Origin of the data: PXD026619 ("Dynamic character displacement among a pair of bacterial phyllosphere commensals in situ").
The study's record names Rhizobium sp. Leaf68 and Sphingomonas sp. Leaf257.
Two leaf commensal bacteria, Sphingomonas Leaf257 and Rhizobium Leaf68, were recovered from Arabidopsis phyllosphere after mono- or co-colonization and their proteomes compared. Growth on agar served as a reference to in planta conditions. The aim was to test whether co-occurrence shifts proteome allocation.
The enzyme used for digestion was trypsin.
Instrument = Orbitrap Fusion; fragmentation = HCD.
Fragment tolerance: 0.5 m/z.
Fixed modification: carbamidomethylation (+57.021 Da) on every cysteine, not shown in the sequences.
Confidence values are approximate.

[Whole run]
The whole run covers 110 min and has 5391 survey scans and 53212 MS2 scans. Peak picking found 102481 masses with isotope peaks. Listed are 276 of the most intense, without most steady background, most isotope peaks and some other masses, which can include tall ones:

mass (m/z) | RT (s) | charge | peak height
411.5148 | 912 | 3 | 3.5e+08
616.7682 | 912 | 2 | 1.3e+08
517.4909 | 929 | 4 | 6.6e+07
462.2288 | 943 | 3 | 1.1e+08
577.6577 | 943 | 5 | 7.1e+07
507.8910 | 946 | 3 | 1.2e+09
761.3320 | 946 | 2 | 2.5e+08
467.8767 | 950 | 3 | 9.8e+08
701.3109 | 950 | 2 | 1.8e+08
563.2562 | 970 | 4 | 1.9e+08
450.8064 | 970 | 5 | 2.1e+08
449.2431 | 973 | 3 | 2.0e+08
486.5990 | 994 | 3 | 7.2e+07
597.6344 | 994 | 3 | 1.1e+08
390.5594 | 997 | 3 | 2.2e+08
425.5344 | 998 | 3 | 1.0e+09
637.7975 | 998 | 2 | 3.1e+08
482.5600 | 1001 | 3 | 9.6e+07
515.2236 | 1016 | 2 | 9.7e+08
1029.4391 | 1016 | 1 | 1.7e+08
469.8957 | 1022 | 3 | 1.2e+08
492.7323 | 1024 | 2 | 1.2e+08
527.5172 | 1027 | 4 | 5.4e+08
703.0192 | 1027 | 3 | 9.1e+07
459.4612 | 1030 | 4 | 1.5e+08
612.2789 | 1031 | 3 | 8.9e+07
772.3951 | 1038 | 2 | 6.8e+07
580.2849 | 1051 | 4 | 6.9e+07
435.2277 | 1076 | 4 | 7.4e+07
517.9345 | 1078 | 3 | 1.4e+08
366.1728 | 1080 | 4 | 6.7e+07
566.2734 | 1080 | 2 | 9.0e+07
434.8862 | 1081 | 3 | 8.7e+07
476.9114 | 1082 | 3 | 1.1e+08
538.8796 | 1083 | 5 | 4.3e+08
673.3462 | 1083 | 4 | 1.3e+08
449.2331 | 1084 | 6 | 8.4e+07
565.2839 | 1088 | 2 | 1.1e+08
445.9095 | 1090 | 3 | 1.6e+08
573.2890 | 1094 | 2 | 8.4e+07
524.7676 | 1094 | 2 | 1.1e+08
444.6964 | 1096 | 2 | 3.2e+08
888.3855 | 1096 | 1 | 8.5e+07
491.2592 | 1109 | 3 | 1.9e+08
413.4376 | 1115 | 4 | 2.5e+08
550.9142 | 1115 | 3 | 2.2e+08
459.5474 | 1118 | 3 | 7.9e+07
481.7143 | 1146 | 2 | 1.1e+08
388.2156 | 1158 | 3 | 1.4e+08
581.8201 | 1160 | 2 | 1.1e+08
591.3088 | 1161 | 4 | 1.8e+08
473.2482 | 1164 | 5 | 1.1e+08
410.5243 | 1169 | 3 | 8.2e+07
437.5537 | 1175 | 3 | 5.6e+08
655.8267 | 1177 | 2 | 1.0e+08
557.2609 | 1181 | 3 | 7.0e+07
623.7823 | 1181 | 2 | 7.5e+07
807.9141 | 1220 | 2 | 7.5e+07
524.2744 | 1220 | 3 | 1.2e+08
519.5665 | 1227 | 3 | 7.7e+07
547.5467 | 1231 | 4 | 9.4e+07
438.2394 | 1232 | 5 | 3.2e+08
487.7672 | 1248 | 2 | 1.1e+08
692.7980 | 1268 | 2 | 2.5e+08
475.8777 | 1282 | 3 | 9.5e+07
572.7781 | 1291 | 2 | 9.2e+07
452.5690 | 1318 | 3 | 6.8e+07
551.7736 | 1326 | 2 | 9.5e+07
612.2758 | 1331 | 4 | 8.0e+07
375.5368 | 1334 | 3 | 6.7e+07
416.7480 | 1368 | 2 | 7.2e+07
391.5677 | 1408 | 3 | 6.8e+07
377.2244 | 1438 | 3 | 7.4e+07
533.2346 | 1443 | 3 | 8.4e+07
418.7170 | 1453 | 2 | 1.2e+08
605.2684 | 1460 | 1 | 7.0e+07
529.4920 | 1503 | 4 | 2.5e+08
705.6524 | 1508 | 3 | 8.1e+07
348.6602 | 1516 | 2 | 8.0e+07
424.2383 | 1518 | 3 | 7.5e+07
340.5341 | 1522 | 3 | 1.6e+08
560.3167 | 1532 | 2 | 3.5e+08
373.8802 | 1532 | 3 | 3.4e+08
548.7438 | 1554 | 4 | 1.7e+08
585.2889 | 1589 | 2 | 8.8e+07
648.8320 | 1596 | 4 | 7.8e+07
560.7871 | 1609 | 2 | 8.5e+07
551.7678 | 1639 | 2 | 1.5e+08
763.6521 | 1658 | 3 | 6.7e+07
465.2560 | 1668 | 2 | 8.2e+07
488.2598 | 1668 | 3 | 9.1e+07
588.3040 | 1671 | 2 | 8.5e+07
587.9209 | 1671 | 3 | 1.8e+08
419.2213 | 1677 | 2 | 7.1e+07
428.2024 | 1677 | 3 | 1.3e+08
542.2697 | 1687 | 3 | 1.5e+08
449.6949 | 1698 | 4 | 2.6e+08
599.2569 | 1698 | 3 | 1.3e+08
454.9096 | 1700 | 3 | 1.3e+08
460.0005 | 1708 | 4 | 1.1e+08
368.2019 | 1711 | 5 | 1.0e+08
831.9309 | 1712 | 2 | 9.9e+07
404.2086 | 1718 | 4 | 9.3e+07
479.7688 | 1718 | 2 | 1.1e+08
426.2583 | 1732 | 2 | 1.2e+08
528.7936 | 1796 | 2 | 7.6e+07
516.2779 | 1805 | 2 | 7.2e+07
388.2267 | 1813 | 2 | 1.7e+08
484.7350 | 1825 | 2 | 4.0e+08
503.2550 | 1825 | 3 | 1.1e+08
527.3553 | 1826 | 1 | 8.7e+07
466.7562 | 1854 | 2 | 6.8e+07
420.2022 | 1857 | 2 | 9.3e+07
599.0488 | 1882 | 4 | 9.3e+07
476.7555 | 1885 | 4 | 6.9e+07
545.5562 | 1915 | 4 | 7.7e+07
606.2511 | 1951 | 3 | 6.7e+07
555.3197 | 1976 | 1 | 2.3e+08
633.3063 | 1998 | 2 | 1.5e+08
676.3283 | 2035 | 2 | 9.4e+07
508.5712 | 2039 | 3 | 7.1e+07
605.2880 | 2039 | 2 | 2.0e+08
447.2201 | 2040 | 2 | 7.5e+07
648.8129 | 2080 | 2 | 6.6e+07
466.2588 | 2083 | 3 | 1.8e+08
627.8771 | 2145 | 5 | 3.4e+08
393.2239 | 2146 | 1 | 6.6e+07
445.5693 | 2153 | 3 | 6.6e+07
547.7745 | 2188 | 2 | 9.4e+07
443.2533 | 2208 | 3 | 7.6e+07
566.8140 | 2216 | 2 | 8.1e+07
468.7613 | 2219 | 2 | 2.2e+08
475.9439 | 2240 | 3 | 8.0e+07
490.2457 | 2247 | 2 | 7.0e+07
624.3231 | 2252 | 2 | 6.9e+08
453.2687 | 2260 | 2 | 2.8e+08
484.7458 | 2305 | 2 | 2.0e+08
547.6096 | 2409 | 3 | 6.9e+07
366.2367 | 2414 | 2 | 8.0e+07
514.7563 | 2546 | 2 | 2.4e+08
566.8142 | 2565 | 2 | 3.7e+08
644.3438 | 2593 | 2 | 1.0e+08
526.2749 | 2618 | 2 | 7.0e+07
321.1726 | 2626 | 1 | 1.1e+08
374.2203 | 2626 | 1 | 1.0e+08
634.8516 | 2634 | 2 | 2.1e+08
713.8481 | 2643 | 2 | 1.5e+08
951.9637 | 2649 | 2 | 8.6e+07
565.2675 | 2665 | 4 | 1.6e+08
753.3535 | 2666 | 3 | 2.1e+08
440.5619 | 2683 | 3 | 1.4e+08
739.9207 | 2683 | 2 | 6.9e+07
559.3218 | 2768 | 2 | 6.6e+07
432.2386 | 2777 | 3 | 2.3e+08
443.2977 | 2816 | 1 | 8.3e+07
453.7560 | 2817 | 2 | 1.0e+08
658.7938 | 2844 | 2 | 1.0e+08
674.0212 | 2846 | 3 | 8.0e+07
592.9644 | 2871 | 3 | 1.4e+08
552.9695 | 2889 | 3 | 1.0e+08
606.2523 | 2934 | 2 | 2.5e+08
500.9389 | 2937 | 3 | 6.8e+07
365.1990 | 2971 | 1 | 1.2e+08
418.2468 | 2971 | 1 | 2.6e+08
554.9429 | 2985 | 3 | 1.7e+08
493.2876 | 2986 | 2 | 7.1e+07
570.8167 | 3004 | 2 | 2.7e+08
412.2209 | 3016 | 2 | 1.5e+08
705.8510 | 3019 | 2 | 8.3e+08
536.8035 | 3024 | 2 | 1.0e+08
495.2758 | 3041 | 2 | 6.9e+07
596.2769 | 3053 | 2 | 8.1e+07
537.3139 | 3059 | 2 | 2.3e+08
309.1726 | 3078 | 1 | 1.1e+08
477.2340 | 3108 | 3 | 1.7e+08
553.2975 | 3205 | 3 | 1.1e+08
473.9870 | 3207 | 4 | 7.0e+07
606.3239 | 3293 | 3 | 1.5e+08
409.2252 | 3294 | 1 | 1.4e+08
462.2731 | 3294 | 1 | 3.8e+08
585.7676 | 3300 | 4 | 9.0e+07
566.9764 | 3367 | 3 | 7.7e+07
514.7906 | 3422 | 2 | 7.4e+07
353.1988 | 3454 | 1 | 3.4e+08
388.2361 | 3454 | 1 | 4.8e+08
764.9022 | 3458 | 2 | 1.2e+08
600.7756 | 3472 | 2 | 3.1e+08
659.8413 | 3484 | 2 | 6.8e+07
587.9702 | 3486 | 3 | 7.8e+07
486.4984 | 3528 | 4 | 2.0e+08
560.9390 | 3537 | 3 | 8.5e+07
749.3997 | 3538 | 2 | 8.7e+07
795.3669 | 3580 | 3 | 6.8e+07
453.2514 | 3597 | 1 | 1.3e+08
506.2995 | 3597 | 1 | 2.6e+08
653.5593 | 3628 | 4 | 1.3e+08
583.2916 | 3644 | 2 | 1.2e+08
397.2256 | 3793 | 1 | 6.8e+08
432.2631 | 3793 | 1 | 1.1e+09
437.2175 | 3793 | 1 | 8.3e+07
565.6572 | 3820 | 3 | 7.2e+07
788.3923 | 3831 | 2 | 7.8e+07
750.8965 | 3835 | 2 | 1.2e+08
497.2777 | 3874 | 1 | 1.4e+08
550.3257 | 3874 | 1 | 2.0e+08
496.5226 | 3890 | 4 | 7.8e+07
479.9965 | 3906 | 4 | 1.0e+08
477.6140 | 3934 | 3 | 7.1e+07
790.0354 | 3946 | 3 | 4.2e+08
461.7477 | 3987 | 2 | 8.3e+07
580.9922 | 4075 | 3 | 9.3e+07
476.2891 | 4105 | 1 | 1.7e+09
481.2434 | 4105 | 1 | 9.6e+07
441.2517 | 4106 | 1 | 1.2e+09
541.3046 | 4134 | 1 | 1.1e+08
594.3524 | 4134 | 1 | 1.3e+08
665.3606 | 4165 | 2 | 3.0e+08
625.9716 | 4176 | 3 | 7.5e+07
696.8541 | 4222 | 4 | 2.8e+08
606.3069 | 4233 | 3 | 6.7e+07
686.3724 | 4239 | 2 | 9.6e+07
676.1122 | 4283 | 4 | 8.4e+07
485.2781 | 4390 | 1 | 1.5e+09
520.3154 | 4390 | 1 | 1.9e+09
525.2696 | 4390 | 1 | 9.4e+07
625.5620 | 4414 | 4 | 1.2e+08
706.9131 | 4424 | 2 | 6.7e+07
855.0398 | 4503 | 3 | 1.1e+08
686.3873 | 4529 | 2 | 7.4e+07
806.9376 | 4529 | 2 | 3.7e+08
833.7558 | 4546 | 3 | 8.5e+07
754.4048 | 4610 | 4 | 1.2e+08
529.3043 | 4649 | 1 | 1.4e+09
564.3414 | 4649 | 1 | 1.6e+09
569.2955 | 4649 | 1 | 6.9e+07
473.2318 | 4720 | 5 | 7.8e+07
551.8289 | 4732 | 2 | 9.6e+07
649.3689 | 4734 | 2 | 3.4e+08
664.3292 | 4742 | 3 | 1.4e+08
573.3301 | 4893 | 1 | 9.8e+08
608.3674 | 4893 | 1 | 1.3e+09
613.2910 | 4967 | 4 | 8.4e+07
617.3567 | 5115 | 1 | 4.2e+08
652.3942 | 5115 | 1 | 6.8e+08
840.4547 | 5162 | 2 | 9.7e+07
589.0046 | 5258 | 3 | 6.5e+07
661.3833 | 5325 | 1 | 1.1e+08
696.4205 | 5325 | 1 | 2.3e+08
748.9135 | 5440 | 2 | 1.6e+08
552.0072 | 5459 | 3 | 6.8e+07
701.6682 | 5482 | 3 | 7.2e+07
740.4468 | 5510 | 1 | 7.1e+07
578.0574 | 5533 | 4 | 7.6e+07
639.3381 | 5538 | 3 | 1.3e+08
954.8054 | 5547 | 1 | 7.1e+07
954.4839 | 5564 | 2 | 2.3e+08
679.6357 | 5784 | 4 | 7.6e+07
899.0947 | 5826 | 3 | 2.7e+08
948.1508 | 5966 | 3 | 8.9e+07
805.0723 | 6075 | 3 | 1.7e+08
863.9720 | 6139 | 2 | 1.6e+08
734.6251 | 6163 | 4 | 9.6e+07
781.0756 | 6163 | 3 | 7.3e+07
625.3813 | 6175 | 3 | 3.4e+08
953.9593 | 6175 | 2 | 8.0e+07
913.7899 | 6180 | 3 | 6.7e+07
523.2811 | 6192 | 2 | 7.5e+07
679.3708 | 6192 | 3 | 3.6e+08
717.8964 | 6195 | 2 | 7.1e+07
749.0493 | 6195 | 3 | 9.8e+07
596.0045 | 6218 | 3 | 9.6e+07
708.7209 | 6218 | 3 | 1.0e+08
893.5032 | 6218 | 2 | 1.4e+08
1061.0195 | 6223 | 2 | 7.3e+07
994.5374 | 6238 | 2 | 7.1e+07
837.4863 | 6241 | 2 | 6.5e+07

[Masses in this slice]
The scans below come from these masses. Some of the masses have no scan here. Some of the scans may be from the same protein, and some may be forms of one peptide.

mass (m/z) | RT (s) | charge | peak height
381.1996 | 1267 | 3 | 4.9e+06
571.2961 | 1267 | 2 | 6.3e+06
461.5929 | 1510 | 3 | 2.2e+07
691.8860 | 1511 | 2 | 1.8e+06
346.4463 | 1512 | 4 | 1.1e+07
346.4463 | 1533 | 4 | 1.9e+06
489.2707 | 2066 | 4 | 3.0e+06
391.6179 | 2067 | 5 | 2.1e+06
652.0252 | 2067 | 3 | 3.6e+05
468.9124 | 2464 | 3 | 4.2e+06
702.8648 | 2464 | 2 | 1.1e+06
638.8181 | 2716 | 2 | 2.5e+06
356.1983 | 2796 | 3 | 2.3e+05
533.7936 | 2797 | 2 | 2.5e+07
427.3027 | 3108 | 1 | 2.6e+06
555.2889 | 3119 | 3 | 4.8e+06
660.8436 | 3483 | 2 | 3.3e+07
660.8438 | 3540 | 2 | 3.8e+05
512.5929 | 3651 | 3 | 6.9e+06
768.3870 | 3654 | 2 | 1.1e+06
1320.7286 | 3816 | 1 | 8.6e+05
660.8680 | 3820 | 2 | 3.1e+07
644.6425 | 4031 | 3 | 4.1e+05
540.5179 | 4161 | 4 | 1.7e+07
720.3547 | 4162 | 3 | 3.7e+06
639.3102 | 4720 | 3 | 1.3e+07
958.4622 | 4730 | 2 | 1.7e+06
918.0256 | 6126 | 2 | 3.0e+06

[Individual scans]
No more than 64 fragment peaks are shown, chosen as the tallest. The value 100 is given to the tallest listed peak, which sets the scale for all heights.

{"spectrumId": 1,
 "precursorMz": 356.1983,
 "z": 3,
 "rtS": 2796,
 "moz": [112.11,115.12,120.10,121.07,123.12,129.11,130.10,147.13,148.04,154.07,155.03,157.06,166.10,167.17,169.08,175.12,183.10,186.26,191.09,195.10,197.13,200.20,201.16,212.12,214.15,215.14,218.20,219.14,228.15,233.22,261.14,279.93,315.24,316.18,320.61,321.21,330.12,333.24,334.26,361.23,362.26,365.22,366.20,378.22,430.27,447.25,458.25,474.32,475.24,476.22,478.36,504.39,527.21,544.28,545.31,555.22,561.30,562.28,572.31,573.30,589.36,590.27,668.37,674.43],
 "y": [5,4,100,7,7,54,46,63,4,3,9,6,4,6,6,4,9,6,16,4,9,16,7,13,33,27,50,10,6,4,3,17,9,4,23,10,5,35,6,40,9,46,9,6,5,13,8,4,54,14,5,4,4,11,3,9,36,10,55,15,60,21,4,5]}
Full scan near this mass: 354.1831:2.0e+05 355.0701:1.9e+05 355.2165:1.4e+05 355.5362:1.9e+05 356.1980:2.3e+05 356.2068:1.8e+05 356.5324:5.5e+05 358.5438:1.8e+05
Ions assigned: {"120.10": "imm F", "129.11": "a1 or y1-H2O", "147.13": "y1", "183.10": "y3++", "197.13": "b2-NH3", "200.20": "y2-H2O", "214.15": "b2", "218.20": "y2", "333.24": "a3", "361.23": "b3", "362.26": "b3 iso1", "365.22": "y3", "366.20": "y3 iso1", "458.25": "b4-NH3", "475.24": "b4", "476.22": "b4 iso1", "478.36": "y4", "589.36": "b5", "590.27": "b5 iso1"}
Putative peptide: RGFNNIFAK, probability 99%

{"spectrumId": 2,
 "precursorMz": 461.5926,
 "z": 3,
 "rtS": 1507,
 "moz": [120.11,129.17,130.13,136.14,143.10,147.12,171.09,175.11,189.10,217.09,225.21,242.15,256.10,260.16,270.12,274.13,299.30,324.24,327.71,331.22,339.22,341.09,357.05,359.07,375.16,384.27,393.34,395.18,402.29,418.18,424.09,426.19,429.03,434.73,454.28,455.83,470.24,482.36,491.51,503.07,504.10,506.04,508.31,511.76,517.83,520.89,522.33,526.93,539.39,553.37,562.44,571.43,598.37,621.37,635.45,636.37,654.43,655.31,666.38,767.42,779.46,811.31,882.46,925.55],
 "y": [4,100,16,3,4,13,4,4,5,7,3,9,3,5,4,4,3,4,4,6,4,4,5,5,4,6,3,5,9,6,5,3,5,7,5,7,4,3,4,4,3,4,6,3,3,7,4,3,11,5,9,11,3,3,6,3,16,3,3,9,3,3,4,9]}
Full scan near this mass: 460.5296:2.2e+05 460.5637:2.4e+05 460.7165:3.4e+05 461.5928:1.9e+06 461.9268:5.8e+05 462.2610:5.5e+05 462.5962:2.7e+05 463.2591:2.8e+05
Ions assigned: {"129.17": "y1-H2O", "147.12": "y1", "225.21": "b2-NH3", "242.15": "b2", "260.16": "y2", "327.71": "y6++", "331.22": "y3", "402.29": "y4", "434.73": "y8++", "520.89": "y10++", "522.33": "y5-NH3", "526.93": "b10++", "539.39": "y5", "562.44": "b11++ or y11-H2O++", "571.43": "y11++", "598.37": "b6-H2O", "635.45": "y12++", "654.43": "y6", "655.31": "y6 iso1", "767.42": "y7", "925.55": "y9"}
Putative peptide: LKTDGTIDHAALK, probability 99%

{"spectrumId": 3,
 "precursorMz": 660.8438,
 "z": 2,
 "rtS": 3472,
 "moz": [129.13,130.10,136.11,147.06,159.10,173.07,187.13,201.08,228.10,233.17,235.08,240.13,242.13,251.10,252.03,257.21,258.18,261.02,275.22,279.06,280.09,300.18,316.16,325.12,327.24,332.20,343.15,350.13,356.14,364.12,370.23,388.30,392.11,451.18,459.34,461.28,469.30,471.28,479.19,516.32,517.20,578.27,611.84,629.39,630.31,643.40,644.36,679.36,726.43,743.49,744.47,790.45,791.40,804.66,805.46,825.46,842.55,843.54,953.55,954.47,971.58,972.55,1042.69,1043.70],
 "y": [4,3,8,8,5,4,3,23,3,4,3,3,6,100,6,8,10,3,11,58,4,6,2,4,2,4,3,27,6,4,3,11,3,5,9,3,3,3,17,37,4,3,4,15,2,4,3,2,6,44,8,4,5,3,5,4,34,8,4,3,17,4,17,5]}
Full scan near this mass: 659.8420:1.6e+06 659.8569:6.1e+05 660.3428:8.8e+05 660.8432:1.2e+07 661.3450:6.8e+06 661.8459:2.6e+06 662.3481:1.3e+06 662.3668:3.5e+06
Ions assigned: {"129.13": "y1-H2O", "136.11": "imm Y", "147.06": "y1", "251.10": "a2", "257.21": "y2-H2O", "258.18": "y2-NH3", "261.02": "b2-H2O", "275.22": "y2", "279.06": "b2", "332.20": "b3-H2O", "350.13": "b3", "370.23": "y3-H2O", "388.30": "y3", "451.18": "a4", "459.34": "y4", "461.28": "b4-H2O", "479.19": "b4", "516.32": "y5", "517.20": "y5 iso1", "578.27": "b5", "629.39": "y6", "630.31": "y6 iso1", "726.43": "y7-NH3", "743.49": "y7", "744.47": "y7 iso1", "805.46": "b7", "825.46": "y8-NH3", "842.55": "y8", "843.54": "y8 iso1", "953.55": "y9-H2O", "971.58": "y9", "972.55": "y9 iso1", "1042.69": "y10", "1043.70": "y10 iso1"}
Putative peptide: DYAEVNLGAIQK, probability 99%

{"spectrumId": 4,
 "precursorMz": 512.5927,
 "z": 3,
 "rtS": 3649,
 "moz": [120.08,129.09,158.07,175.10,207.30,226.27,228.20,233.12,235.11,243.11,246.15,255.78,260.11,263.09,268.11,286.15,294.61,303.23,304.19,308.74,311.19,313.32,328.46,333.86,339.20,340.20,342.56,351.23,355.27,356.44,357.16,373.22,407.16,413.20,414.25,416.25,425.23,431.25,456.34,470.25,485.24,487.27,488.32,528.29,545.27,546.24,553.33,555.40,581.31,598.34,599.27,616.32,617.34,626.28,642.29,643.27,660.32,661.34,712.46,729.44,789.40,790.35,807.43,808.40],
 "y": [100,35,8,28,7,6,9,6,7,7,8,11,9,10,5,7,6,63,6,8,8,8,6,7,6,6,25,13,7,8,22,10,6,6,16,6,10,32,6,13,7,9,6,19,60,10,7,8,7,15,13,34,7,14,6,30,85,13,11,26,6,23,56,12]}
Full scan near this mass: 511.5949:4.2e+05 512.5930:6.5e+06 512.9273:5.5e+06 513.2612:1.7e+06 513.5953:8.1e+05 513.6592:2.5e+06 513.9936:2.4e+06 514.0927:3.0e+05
Ions assigned: {"120.08": "imm F", "158.07": "y1-NH3", "175.10": "y1", "228.20": "y2-H2O", "243.11": "b2-NH3", "246.15": "y2", "260.11": "b2", "286.15": "y3-NH3", "303.23": "y3", "308.74": "b5++", "355.27": "b3-H2O", "373.22": "b3", "413.20": "y4-H2O", "414.25": "y4-NH3", "431.25": "y4", "470.25": "b4-NH3", "487.27": "b4", "528.29": "y5-NH3", "545.27": "y5", "546.24": "y5 iso1", "553.33": "b9++", "598.34": "b5-H2O", "616.32": "b5", "642.29": "y6-H2O", "643.27": "y6-NH3", "660.32": "y6", "661.34": "y6 iso1", "729.44": "b6", "789.40": "y7-H2O", "790.35": "y7-NH3", "807.43": "y7", "808.40": "y7 iso1"}
Putative peptide: MKLNELFDNQGAR, probability 98%

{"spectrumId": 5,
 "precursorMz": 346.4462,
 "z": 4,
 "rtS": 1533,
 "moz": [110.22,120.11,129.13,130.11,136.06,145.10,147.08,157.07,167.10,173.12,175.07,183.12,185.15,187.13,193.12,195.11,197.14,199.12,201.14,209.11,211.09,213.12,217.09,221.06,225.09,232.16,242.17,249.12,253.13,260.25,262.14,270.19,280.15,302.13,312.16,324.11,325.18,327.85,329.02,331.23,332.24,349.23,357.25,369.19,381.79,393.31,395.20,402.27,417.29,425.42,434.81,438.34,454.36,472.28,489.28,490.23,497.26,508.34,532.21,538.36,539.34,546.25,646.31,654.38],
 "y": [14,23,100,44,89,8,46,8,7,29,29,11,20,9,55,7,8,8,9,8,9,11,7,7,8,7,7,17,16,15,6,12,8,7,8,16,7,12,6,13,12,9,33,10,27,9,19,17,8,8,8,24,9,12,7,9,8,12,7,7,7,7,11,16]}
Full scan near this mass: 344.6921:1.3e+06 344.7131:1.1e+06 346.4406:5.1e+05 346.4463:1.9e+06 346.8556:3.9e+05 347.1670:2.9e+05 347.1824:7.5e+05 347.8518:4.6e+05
Same neutral mass as scan 2, in a different charge state and at about the same time. The peaks in common include scan 2's y1, y2, y3, y4, y6 and y8++.
Ions assigned: {"129.13": "y1-H2O", "147.08": "y1", "260.25": "y2", "270.19": "y5++", "331.23": "y3", "402.27": "y4", "434.81": "y8++", "497.26": "b5-H2O", "654.38": "y6"}
Putative peptide: LKTDGTIDHAALK, probability 99%

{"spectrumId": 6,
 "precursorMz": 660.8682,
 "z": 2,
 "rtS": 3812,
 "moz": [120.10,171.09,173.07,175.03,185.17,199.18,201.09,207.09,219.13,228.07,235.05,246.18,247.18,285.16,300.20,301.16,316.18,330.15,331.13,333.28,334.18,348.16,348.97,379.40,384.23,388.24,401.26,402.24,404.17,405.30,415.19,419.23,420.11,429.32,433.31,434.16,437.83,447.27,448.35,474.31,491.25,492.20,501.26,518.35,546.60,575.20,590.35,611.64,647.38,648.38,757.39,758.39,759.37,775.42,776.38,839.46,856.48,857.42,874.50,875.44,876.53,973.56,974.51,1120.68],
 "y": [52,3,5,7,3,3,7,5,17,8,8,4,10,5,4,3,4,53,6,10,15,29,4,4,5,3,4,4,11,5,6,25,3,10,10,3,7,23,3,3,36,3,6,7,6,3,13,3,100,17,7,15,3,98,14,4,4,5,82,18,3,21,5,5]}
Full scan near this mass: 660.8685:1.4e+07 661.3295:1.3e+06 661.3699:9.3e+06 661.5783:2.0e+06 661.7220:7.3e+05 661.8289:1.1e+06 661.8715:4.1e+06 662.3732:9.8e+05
Ions assigned: {"120.10": "imm F", "173.07": "a2", "175.03": "y1", "201.09": "b2", "228.07": "y2-H2O", "246.18": "y2", "316.18": "y3-NH3", "330.15": "b3-H2O", "333.28": "y3", "348.16": "b3", "388.24": "y8++", "404.17": "y4", "419.23": "a4", "429.32": "b4-H2O", "437.83": "y9++", "447.27": "b4", "448.35": "b4 iso1", "474.31": "y5-NH3", "491.25": "y5", "492.20": "y5 iso1", "518.35": "a5", "590.35": "y6", "647.38": "y7", "648.38": "y7 iso1", "757.39": "y8-H2O", "758.39": "y8-NH3", "759.37": "y8-NH3 iso1", "775.42": "y8", "776.38": "y8 iso1", "856.48": "y9-H2O", "857.42": "y9-NH3", "874.50": "y9", "875.44": "y9 iso1", "973.56": "y10", "974.51": "y10 iso1", "1120.68": "y11"}
Putative peptide: LSFVVQGVSASAR, probability 99%

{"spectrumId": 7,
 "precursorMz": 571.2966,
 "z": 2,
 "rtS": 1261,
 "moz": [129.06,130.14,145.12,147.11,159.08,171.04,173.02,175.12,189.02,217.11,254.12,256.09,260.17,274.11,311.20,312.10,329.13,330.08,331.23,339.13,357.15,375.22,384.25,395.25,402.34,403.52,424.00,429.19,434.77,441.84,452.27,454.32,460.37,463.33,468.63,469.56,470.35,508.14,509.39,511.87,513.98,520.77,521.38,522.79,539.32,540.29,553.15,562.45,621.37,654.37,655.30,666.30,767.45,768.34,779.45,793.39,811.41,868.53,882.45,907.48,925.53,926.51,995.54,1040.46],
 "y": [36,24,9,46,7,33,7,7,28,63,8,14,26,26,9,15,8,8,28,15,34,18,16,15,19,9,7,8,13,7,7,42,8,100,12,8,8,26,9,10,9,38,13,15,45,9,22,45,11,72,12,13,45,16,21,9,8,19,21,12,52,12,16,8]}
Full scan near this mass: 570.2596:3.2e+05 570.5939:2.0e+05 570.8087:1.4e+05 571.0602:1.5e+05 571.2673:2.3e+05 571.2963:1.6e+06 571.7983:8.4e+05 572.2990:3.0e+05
Against scan 5, the neutral mass is about 241.18 Da lighter. Recurring here: that scan's y1, y2, y3, y4, y6 and y8++.
Ions assigned: {"129.06": "y1-H2O", "147.11": "y1", "189.02": "a2", "217.11": "b2", "256.09": "b3-H2O", "260.17": "y2", "274.11": "b3", "331.23": "y3", "357.15": "b4-H2O", "375.22": "b4", "384.25": "y4-H2O or y7++", "402.34": "y4", "434.77": "y8++", "441.84": "b9++", "463.33": "y9++", "520.77": "y10++", "539.32": "y5", "540.29": "y5 iso1", "562.45": "prec-H2O++", "654.37": "y6", "655.30": "y6 iso1", "767.45": "y7", "768.34": "y7 iso1", "793.39": "b8-H2O", "811.41": "b8", "868.53": "y8", "882.45": "b9", "907.48": "y9-H2O", "925.53": "y9", "926.51": "y9 iso1", "995.54": "b10", "1040.46": "y10"}
Putative peptide: TDGTIDHAALK, probability 99%

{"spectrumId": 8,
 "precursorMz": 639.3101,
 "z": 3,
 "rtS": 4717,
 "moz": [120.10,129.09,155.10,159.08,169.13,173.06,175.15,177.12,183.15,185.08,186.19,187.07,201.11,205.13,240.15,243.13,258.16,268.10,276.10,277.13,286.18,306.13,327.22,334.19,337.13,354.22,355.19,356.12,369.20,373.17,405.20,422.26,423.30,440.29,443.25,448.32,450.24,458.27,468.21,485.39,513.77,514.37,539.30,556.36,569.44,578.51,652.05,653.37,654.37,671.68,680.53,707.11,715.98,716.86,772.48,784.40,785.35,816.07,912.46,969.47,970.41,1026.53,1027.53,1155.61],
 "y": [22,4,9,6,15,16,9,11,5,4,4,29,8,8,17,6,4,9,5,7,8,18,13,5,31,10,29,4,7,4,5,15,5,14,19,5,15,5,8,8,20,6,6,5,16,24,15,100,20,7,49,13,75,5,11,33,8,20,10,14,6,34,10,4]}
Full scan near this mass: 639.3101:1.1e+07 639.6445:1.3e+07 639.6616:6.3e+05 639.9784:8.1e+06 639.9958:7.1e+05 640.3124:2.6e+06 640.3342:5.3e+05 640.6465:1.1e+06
Ions assigned: {"120.10": "imm F", "159.08": "a2", "169.13": "b2-H2O", "175.15": "y1", "187.07": "b2", "258.16": "a3", "268.10": "b3-H2O", "286.18": "b3", "306.13": "y2", "327.22": "y5++", "355.19": "b4-H2O", "356.12": "b4-H2O iso1", "373.17": "b4", "443.25": "y3", "458.27": "a5", "468.21": "b5-H2O", "485.39": "y8++", "513.77": "y9++", "556.36": "y4", "569.44": "y10-H2O++", "578.51": "y10++", "652.05": "y11++", "653.37": "y5", "654.37": "y5 iso1", "680.53": "y12++", "715.98": "y13++", "772.48": "y14++", "784.40": "y6", "785.35": "y6 iso1", "816.07": "y15++", "912.46": "y7", "969.47": "y8", "970.41": "y8 iso1", "1026.53": "y9", "1027.53": "y9 iso1", "1155.61": "y10"}
Putative peptide: EGVSIAGFEGGQMPLHMR, probability 99%

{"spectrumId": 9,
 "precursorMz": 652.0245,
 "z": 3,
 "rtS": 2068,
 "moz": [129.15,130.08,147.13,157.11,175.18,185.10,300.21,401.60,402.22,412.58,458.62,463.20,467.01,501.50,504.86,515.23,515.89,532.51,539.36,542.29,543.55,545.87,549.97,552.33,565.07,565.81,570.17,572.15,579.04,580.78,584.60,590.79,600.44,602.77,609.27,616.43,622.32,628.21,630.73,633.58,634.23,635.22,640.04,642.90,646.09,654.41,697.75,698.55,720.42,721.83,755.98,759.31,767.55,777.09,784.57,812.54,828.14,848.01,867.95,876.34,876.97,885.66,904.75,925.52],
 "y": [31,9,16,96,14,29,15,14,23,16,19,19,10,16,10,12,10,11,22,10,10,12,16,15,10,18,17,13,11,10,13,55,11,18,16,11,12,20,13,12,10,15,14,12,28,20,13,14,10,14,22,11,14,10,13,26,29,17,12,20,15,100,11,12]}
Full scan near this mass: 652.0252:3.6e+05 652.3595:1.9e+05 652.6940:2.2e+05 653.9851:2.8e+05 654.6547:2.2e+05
Against scan 2, the neutral mass is about 571.30 Da heavier. Recurring here: scan 2's y1, y4, y5, y6, y7 and y9. Moved by the same mass, divided by the ion's charge: scan 2's b10++ to 812.54 (b16++ here).
Ions assigned: {"129.15": "y1-H2O", "147.13": "y1", "157.11": "a2", "185.10": "b2", "300.21": "b3", "402.22": "y4", "463.20": "y9++", "515.23": "b10++", "539.36": "y5", "590.79": "y17+++", "654.41": "y6", "755.98": "y14++", "767.55": "y7", "777.09": "b15++", "784.57": "y15++", "812.54": "b16++", "828.14": "y16++", "848.01": "b17++", "885.66": "y17++", "904.75": "b18++", "925.52": "y9"}
Putative peptide: AIDSGKLKTDGTIDHAALK, probability 99%

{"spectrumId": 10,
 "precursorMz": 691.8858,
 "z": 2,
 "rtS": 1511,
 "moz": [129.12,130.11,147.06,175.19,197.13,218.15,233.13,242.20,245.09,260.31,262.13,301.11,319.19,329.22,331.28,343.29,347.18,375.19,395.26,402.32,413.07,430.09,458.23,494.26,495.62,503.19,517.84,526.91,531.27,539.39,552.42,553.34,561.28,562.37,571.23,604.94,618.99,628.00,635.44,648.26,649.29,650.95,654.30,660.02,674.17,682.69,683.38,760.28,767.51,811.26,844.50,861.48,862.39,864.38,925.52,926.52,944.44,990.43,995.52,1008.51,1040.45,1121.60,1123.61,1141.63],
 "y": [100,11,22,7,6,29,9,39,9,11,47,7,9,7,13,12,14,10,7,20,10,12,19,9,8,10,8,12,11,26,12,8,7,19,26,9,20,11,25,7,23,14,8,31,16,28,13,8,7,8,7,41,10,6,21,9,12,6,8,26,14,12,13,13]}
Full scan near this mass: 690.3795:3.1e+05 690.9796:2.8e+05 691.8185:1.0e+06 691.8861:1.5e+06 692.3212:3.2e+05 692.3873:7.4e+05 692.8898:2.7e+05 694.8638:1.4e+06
Same neutral mass as scan 2, at another charge and at about the same time. The peaks in common include scan 2's y3, y4, y5, y6, y7, y9, y11++ and y12++.
Ions assigned: {"129.12": "y1-H2O", "147.06": "y1", "242.20": "b2", "260.31": "y2", "331.28": "y3", "343.29": "b3", "402.32": "y4", "458.23": "b4", "526.91": "b10++", "539.39": "y5", "562.37": "b11++ or y11-H2O++", "571.23": "y11++", "618.99": "b12++", "635.44": "y12++", "654.30": "y6", "767.51": "y7", "844.50": "b8", "925.52": "y9", "926.52": "y9 iso1", "1040.45": "y10", "1123.61": "b11", "1141.63": "y11"}
Putative peptide: LKTDGTIDHAALK, probability 99%

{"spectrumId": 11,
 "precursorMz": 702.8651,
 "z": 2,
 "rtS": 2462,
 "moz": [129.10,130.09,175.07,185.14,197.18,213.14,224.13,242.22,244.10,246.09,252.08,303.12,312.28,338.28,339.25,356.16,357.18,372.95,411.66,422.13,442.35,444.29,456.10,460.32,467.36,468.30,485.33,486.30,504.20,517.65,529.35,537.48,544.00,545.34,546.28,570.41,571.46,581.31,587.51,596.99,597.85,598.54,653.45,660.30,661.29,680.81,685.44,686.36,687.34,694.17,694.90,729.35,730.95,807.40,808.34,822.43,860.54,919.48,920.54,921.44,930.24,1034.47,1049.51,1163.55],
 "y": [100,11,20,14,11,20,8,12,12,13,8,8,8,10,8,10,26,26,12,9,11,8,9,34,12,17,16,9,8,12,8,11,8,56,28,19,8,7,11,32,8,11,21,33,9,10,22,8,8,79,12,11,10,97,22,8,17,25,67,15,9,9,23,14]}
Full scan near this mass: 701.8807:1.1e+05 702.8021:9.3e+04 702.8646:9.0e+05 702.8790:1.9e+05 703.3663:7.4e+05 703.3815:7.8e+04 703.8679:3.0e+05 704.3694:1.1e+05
Relative to scan 4, the neutral mass is about 131.04 Da lighter. Recurring here: scan 4's y1, y2, y3, y5, y6 and y7. Moved by the same mass: that scan's b3 to 242.22 (b2 here), b4 to 356.16 (b3 here), b5 to 485.33 (b4 here).
Ions assigned: {"175.07": "y1", "224.13": "b2-H2O", "242.22": "b2", "246.09": "y2", "303.12": "y3", "338.28": "b3-H2O", "356.16": "b3", "467.36": "b4-H2O", "468.30": "b4-NH3", "485.33": "b4", "545.34": "y5", "570.41": "a5", "581.31": "b5-NH3", "660.30": "y6", "661.29": "y6 iso1", "694.17": "prec-H2O++", "807.40": "y7", "808.34": "y7 iso1", "860.54": "b7", "920.54": "y8", "921.44": "y8 iso1", "1049.51": "y9", "1163.55": "y10"}
Putative peptide: KLNELFDNQGAR, probability 99%

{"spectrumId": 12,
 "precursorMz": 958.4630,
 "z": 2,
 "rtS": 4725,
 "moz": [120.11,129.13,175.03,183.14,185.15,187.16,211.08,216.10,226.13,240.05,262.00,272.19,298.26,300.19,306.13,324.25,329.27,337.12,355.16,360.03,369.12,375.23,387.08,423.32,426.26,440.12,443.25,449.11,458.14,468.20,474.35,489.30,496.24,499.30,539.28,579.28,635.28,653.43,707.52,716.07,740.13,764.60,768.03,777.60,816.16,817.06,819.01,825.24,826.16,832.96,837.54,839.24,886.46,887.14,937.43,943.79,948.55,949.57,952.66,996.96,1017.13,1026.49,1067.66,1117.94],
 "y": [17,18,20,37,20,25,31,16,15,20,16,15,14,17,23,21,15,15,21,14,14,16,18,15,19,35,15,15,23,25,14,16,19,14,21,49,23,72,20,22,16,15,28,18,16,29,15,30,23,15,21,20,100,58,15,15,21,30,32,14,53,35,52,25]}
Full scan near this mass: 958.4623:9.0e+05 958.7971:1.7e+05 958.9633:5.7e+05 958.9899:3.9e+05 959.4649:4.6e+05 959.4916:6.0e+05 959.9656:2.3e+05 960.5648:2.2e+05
The same neutral mass as scan 8, at another charge and at about the same time. Shared peaks include that scan's b2, y1, y2, y3, y5, y9, y13++ and y15++.
Ions assigned: {"120.11": "imm F", "175.03": "y1", "187.16": "b2", "306.13": "y2", "355.16": "b4-H2O", "426.26": "y3-NH3", "443.25": "y3", "458.14": "a5", "468.20": "b5-H2O", "539.28": "b6-H2O or y4-NH3", "635.28": "y5-H2O", "653.43": "y5", "716.07": "y13++", "816.16": "y15++", "949.57": "prec-H2O++", "1026.49": "y9"}
Putative peptide: EGVSIAGFEGGQMPLHMR, probability 90%

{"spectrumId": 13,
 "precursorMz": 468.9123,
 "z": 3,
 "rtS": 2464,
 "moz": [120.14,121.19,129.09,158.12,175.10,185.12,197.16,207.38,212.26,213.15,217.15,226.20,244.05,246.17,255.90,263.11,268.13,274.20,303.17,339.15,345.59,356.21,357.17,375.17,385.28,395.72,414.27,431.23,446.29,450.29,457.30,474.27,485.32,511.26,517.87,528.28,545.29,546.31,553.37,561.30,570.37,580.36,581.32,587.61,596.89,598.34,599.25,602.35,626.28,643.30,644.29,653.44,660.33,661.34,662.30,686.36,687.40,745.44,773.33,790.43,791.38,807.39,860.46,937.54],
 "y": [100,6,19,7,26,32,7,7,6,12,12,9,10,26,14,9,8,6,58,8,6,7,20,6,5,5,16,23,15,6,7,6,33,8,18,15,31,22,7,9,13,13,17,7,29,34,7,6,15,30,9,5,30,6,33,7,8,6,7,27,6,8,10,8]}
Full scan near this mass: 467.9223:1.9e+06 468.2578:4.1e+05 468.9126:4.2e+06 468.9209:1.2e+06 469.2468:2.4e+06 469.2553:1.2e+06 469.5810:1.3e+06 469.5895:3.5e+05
Same neutral mass as scan 11, in a different charge state and at about the same time. The peaks in common include scan 11's b4, b7, y1, y2, y3, y5, y6 and y7.
Ions assigned: {"120.14": "imm F", "158.12": "y1-NH3", "175.10": "y1", "246.17": "y2", "303.17": "y3", "339.15": "b3-NH3", "356.21": "b3", "414.27": "y4-NH3", "431.23": "y4", "457.30": "a4", "485.32": "b4", "528.28": "y5-NH3", "545.29": "y5", "570.37": "a5", "580.36": "b5-H2O or b10++", "581.32": "b5-NH3", "598.34": "b5", "599.25": "b5 iso1", "643.30": "y6-NH3", "644.29": "y6-NH3 iso1", "660.33": "y6", "661.34": "y6 iso1", "745.44": "b6", "807.39": "y7", "860.46": "b7"}
Putative peptide: KLNELFDNQGAR, probability 99%

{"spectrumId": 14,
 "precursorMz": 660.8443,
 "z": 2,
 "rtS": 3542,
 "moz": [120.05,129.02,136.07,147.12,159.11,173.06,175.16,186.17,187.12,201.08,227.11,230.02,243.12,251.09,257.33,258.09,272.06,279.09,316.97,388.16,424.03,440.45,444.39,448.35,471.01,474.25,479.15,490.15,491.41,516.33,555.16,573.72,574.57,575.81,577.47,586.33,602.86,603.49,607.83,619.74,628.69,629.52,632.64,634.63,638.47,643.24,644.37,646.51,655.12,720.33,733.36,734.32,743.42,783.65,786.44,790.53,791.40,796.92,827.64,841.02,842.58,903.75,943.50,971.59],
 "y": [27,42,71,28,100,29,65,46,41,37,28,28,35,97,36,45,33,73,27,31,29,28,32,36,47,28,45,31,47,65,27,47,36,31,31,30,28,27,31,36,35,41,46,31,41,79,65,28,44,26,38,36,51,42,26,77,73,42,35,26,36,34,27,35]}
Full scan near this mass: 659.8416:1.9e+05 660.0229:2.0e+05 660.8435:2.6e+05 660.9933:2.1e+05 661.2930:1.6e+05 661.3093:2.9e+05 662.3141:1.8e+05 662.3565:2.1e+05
The same precursor as scan 3. Shared peaks include that scan's b4, y1, y3, y5, y6, y7, y8 and y9.
Ions assigned: {"136.07": "imm Y", "147.12": "y1", "251.09": "a2", "279.09": "b2", "388.16": "y3", "479.15": "b4", "516.33": "y5", "603.49": "y11++", "629.52": "y6", "743.42": "y7", "842.58": "y8", "971.59": "y9"}
Putative peptide: DYAEVNLGAIQK, probability 99%

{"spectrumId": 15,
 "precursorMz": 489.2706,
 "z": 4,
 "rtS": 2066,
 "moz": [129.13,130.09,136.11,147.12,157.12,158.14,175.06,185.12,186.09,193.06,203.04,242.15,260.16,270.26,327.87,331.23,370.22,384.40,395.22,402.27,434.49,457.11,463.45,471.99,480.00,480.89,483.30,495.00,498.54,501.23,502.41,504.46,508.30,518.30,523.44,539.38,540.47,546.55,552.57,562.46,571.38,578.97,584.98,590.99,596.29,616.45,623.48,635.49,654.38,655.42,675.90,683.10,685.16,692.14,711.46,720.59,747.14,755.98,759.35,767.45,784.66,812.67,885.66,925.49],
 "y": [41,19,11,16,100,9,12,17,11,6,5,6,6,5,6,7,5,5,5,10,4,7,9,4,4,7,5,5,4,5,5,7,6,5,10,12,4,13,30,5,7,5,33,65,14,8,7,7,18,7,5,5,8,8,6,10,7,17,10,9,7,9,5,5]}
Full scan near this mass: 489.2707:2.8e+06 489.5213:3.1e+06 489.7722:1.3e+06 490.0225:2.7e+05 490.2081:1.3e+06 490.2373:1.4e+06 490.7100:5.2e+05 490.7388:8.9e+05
The same neutral mass as scan 9, at another charge and at about the same time. Recurring here: scan 9's y6, y7, y9, y9++, y14++, y15++, y17++ and y17+++.
Ions assigned: {"129.13": "y1-H2O", "147.12": "y1", "157.12": "a2", "185.12": "b2", "242.15": "y2-H2O", "260.16": "y2", "270.26": "y5++", "331.23": "y3", "402.27": "y4", "463.45": "y9++", "523.44": "y15+++", "539.38": "y5", "540.47": "y5 iso1", "552.57": "y16+++", "571.38": "y11++", "590.99": "y17+++", "635.49": "y12++", "654.38": "y6", "655.42": "y6 iso1", "692.14": "y13++", "755.98": "y14++", "767.45": "y7", "784.66": "y15++", "812.67": "b16++", "885.66": "y17++", "925.49": "y9"}
Putative peptide: AIDSGKLKTDGTIDHAALK, probability 99%

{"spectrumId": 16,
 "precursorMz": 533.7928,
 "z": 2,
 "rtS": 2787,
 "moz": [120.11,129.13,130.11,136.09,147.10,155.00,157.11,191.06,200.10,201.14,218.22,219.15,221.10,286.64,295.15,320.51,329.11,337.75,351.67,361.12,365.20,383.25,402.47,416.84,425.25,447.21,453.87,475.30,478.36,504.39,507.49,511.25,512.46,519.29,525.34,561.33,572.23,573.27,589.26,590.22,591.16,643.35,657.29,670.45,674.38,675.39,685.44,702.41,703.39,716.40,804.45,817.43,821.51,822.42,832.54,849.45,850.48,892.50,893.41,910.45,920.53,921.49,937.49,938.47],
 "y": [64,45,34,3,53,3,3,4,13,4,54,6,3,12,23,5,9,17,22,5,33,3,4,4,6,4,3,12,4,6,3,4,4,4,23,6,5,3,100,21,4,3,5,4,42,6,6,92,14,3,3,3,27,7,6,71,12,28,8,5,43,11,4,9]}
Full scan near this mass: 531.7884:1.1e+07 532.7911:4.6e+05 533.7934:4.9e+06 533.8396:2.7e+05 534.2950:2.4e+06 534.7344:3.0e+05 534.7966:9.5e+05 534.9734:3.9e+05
Same neutral mass as scan 1, in a different charge state and at about the same time. Recurring here: scan 1's b3, b4, b5, y1, y2, y3 and y4.
Ions assigned: {"120.11": "imm F", "129.13": "a1 or y1-H2O", "147.10": "y1", "200.10": "y2-H2O", "218.22": "y2", "295.15": "b5++", "351.67": "b6++", "361.12": "b3", "365.20": "y3", "475.30": "b4", "478.36": "y4", "561.33": "a5", "572.23": "b5-NH3", "589.26": "b5", "590.22": "b5 iso1", "685.44": "b6-NH3", "702.41": "b6", "703.39": "b6 iso1", "821.51": "a7", "849.45": "b7", "850.48": "b7 iso1", "892.50": "a8 or y8-H2O", "910.45": "y8", "920.53": "b8", "921.49": "b8 iso1"}
Putative peptide: RGFNNIFAK, probability 99%

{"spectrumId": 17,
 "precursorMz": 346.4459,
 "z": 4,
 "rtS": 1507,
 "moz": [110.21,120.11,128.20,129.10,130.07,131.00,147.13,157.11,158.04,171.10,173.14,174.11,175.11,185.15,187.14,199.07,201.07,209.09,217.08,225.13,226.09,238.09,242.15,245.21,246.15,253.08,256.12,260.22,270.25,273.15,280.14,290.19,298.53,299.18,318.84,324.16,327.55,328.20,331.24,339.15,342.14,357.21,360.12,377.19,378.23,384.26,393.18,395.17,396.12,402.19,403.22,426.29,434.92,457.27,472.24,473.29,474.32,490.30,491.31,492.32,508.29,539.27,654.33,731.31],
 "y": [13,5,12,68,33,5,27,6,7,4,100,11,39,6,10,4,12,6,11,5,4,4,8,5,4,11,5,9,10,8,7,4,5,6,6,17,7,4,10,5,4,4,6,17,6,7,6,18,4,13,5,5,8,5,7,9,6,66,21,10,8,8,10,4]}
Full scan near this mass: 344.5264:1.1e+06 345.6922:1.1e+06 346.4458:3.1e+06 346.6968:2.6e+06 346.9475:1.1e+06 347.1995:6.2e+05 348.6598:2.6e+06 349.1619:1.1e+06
Same precursor as scan 5 and at about the same time. Recurring here: scan 5's y1, y2, y3, y4, y5++, y6 and y8++.
Ions assigned: {"129.10": "y1-H2O", "147.13": "y1", "225.13": "b2-NH3", "242.15": "b2", "260.22": "y2", "270.25": "y5++", "331.24": "y3", "402.19": "y4", "434.92": "y8++", "539.27": "y5", "654.33": "y6"}
Putative peptide: LKTDGTIDHAALK, probability 99%

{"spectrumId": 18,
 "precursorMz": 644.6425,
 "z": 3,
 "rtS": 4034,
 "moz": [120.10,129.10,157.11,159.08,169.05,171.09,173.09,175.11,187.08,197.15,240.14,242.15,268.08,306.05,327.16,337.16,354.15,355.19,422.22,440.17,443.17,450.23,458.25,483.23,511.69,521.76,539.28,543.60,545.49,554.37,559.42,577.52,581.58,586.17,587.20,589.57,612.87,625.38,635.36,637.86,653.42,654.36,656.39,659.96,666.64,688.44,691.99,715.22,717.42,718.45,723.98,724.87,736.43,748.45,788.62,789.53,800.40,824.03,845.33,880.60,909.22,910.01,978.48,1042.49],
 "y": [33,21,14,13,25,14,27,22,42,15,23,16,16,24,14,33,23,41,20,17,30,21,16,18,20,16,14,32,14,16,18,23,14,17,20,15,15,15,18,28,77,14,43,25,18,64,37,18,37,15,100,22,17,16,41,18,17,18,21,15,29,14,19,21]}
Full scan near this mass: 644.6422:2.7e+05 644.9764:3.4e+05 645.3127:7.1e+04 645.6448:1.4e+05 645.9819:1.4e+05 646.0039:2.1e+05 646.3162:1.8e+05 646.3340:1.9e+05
Relative to scan 12, this peptide measures about 15.99 Da heavier. Shared peaks include that scan's b2, y1, y2, y3 and y5. Moved by the same mass, divided by the ion's charge: that scan's y9 to 1042.49, y13++ to 723.98, y15++ to 824.03.
Ions assigned: {"120.10": "imm F", "157.11": "y1-H2O", "159.08": "a2", "169.05": "b2-H2O", "175.11": "y1", "187.08": "b2", "268.08": "b3-H2O", "306.05": "y2", "327.16": "y5++", "355.19": "b4-H2O", "443.17": "y3", "458.25": "a5", "483.23": "y13+++", "521.76": "y9++", "539.28": "b6-H2O or y4-NH3", "586.17": "y10++", "635.36": "y5-H2O", "653.42": "y5", "654.36": "y5 iso1", "659.96": "y11++", "688.44": "y12++", "723.98": "y13++", "736.43": "b15-H2O++", "800.40": "y6", "824.03": "y15++", "1042.49": "y9"}
Putative peptide: EGVSIAGFEGGQM[+15.9949]PLHMR, probability 99%

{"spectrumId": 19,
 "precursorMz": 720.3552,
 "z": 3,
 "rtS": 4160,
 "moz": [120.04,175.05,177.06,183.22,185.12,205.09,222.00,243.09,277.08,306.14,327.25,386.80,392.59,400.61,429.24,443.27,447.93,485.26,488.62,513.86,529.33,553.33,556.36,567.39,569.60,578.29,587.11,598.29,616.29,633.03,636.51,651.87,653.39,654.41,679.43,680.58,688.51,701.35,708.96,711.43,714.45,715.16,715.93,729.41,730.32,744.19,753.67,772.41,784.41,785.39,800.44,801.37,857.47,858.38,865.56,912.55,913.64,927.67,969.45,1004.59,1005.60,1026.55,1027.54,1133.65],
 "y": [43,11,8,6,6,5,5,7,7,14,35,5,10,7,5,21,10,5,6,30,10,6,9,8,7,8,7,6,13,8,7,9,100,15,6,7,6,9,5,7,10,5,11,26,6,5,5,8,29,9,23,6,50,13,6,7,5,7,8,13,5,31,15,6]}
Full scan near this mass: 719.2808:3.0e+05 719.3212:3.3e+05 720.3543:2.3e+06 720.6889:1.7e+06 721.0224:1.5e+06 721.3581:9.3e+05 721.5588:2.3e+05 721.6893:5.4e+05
Compared with scan 12, this peptide measures about 243.13 Da heavier. Recurring here: scan 12's y1, y2, y3, y5, y9 and y13++.
Ions assigned: {"120.04": "imm F", "175.05": "y1", "306.14": "y2", "327.25": "y5++", "443.27": "y3", "485.26": "y8++", "513.86": "y9++", "529.33": "b5", "556.36": "y4", "567.39": "b11++", "578.29": "y10++", "598.29": "b6-H2O", "616.29": "b6", "651.87": "y11++", "653.39": "y5", "654.41": "y5 iso1", "679.43": "b14-H2O++", "680.58": "y12++", "688.51": "b14++", "701.35": "a7", "711.43": "b7-H2O", "714.45": "prec-H2O+++", "715.93": "y13++", "729.41": "b7", "730.32": "b7 iso1", "784.41": "y6", "785.39": "y6 iso1", "800.44": "b8", "801.37": "b8 iso1", "857.47": "b9", "858.38": "b9 iso1", "865.56": "y16++", "912.55": "y7", "913.64": "y7 iso1", "927.67": "b18++", "969.45": "y8", "1004.59": "b10", "1005.60": "b10 iso1", "1026.55": "y9", "1027.54": "y9 iso1", "1133.65": "b11"}
Putative peptide: SREGVSIAGFEGGQMPLHMR, probability 99%

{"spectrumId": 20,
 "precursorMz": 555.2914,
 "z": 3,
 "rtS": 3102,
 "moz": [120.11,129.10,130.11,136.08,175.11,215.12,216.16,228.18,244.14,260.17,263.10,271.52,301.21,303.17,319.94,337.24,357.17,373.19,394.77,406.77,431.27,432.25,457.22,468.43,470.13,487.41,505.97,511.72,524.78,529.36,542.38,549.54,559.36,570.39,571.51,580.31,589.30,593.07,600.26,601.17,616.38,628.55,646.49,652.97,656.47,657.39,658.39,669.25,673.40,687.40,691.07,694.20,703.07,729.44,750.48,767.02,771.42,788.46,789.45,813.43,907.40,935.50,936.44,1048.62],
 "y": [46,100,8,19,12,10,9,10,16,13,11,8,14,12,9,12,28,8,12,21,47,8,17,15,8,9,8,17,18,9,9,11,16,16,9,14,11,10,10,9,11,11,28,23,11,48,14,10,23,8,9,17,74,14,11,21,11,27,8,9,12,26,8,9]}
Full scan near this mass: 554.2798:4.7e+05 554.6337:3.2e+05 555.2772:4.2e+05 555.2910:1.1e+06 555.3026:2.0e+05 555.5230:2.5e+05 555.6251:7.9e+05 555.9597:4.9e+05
Compared with scan 4, this peptide measures about 128.10 Da heavier. The peaks in common include scan 4's b2, b3, b5 and b6. Moved by the same mass: scan 4's y1 to 303.17 (y2 here), y3 to 431.27 (y4 here), y4 to 559.36 (y5 here), y5 to 673.40 (y6 here), y6 to 788.46 (y7 here).
Ions assigned: {"120.11": "imm F", "129.10": "y1-H2O", "244.14": "b4++", "260.17": "b2", "303.17": "y2", "337.24": "y6++", "373.19": "b3", "394.77": "y7++", "431.27": "y4", "432.25": "y4 iso1", "468.43": "y8++", "470.13": "b4-NH3", "487.41": "b8-H2O++ or b4", "524.78": "y9++", "549.54": "prec-H2O+++", "559.36": "y5", "589.30": "y10++", "616.38": "b5", "646.49": "y11++", "673.40": "y6", "703.07": "y12++", "729.44": "b6", "750.48": "b13-H2O++", "767.02": "y13++", "771.42": "y7-NH3", "788.46": "y7", "789.45": "y7 iso1", "935.50": "y8", "936.44": "y8 iso1", "1048.62": "y9"}
Putative peptide: MKLNELFDNQGARK, probability 99%

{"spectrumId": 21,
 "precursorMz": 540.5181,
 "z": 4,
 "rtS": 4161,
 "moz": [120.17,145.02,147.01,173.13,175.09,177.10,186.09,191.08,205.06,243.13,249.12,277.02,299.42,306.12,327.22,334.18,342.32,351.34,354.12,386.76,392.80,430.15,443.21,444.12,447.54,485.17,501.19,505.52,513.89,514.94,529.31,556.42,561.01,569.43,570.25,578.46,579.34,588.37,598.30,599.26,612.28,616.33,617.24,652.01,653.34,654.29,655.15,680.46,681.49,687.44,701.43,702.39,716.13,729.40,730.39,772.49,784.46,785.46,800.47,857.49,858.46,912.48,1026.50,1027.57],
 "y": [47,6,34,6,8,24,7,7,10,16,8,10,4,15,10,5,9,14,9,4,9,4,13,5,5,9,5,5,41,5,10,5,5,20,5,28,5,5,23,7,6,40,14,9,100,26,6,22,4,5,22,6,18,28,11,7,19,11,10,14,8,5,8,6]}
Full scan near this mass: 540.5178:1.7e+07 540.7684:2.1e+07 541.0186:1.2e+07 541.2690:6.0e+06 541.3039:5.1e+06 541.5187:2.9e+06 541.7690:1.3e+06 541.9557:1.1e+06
The same neutral mass as scan 19, at another charge and at about the same time. Shared peaks include scan 19's y7, y8++, y9, y9++, y10++, y11++, y12++ and y13++.
Ions assigned: {"120.17": "imm F", "175.09": "y1", "306.12": "y2", "327.22": "y5++", "392.80": "y6++", "430.15": "b4", "443.21": "y3", "444.12": "y3 iso1", "485.17": "y8++", "513.89": "y9++", "529.31": "b5", "556.42": "y4", "569.43": "y10-H2O++", "578.46": "y10++", "588.37": "a6", "598.30": "b6-H2O", "616.33": "b6", "617.24": "b6 iso1", "652.01": "y11++", "653.34": "y5", "654.29": "y5 iso1", "680.46": "y12++", "701.43": "a7", "716.13": "y13++", "729.40": "b7", "730.39": "b7 iso1", "784.46": "y6", "785.46": "y6 iso1", "800.47": "b8", "857.49": "b9", "858.46": "b9 iso1", "912.48": "y7", "1026.50": "y9"}
Putative peptide: SREGVSIAGFEGGQMPLHMR, probability 99%

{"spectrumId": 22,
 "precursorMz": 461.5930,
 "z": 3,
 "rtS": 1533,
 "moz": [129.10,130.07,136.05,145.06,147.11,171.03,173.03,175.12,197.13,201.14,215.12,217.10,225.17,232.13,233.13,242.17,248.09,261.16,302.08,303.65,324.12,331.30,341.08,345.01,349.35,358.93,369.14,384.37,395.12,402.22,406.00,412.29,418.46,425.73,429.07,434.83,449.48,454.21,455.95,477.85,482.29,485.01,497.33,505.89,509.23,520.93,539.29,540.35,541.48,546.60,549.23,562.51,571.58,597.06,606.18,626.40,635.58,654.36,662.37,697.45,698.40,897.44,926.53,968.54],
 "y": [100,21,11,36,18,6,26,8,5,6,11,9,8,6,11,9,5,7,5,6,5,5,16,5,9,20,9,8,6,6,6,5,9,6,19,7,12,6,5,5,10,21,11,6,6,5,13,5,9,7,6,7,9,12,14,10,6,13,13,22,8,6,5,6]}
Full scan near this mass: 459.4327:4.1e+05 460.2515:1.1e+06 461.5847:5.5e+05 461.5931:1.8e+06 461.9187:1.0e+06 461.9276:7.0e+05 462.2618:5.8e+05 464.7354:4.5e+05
Same neutral mass as scan 10, at another charge and at about the same time. The peaks in common include scan 10's b2, y1, y3, y4, y5, y6, y11++ and y12++.
Ions assigned: {"129.10": "y1-H2O", "147.11": "y1", "225.17": "b2-NH3", "242.17": "b2", "331.30": "y3", "384.37": "y7++", "402.22": "y4", "434.83": "y8++", "482.29": "b9-H2O++", "497.33": "b5-H2O", "520.93": "y10++", "539.29": "y5", "540.35": "y5 iso1", "571.58": "y11++", "626.40": "y12-H2O++", "635.58": "y12++", "654.36": "y6"}
Putative peptide: LKTDGTIDHAALK, probability 99%

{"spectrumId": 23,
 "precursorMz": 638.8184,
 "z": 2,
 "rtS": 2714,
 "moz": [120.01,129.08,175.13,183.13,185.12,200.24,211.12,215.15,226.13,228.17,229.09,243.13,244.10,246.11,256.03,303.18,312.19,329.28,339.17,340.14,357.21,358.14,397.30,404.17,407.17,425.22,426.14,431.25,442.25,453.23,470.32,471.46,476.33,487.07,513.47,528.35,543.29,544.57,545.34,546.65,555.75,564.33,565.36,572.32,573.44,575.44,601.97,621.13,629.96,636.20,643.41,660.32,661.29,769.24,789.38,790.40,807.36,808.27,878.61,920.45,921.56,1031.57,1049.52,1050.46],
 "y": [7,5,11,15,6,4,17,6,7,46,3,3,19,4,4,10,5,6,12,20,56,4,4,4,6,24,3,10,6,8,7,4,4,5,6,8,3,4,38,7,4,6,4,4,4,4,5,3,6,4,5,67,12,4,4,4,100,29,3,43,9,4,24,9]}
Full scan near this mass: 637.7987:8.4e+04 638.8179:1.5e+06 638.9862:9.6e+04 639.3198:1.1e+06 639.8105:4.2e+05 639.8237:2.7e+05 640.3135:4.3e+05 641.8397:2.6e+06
Compared with scan 13, the neutral mass is about 128.09 Da lighter. The peaks in common include scan 13's y1, y2, y3, y4, y5, y6 and y7. Shifted by that mass: that scan's b3 to 228.17 (b2 here), b4 to 357.21 (b3 here), b5 to 470.32 (b4 here).
Ions assigned: {"120.01": "imm F", "175.13": "y1", "200.24": "a2", "211.12": "b2-NH3", "228.17": "b2", "246.11": "y2", "303.18": "y3", "329.28": "a3", "339.17": "b3-H2O", "340.14": "b3-NH3", "357.21": "b3", "358.14": "b3 iso1", "404.17": "y7++", "431.25": "y4", "442.25": "a4", "453.23": "b4-NH3", "470.32": "b4", "528.35": "y5-NH3", "545.34": "y5", "629.96": "prec-H2O++", "660.32": "y6", "661.29": "y6 iso1", "789.38": "y7-H2O", "790.40": "y7-NH3", "807.36": "y7", "808.27": "y7 iso1", "920.45": "y8", "921.56": "y8 iso1", "1049.52": "y9", "1050.46": "y9 iso1"}
Putative peptide: LNELFDNQGAR, probability 99%

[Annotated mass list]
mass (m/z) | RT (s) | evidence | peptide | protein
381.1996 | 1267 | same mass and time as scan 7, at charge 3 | TDGTIDHAALK | rplO
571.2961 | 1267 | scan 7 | TDGTIDHAALK | rplO
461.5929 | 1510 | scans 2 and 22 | LKTDGTIDHAALK | rplO
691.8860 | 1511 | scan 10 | LKTDGTIDHAALK | rplO
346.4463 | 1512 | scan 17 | LKTDGTIDHAALK | rplO
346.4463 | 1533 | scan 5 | LKTDGTIDHAALK | rplO
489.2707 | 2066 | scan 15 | AIDSGKLKTDGTIDHAALK | rplO
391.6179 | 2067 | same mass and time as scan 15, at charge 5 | AIDSGKLKTDGTIDHAALK | rplO
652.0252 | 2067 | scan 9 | AIDSGKLKTDGTIDHAALK | rplO
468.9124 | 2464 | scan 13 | KLNELFDNQGAR | rplO
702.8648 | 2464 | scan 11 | KLNELFDNQGAR | rplO
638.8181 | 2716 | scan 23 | LNELFDNQGAR | rplO
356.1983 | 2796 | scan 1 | RGFNNIFAK | rplO
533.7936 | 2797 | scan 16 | RGFNNIFAK | rplO
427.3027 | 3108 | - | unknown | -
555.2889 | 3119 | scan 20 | MKLNELFDNQGARK | rplO
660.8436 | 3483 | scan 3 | DYAEVNLGAIQK | rplO
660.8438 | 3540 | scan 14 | DYAEVNLGAIQK | rplO
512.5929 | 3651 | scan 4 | MKLNELFDNQGAR | rplO
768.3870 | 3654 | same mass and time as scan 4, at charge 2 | MKLNELFDNQGAR | rplO
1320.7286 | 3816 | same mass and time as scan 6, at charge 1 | LSFVVQGVSASAR | rplO
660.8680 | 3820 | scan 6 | LSFVVQGVSASAR | rplO
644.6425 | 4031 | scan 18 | EGVSIAGFEGGQM[+15.9949]PLHMR | rplO
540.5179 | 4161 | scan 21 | SREGVSIAGFEGGQMPLHMR | rplO
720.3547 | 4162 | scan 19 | SREGVSIAGFEGGQMPLHMR | rplO
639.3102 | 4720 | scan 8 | EGVSIAGFEGGQMPLHMR | rplO
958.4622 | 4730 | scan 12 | EGVSIAGFEGGQMPLHMR | rplO
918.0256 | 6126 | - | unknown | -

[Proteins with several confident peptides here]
- Scans 1, 2, 3, 4, 5, 6, 7, 8, 9, 10, 11, 12, 13, 14, 15, 16, 17, 18, 19, 20, 21, 22 and 23: 12 peptides of Large ribosomal subunit protein uL15 (rplO, A0ABU5LV85, Sphingomonas sanguinis). These scans cover residues 1-14, 40-59, 63-102 and 126-138 of its 176 residues.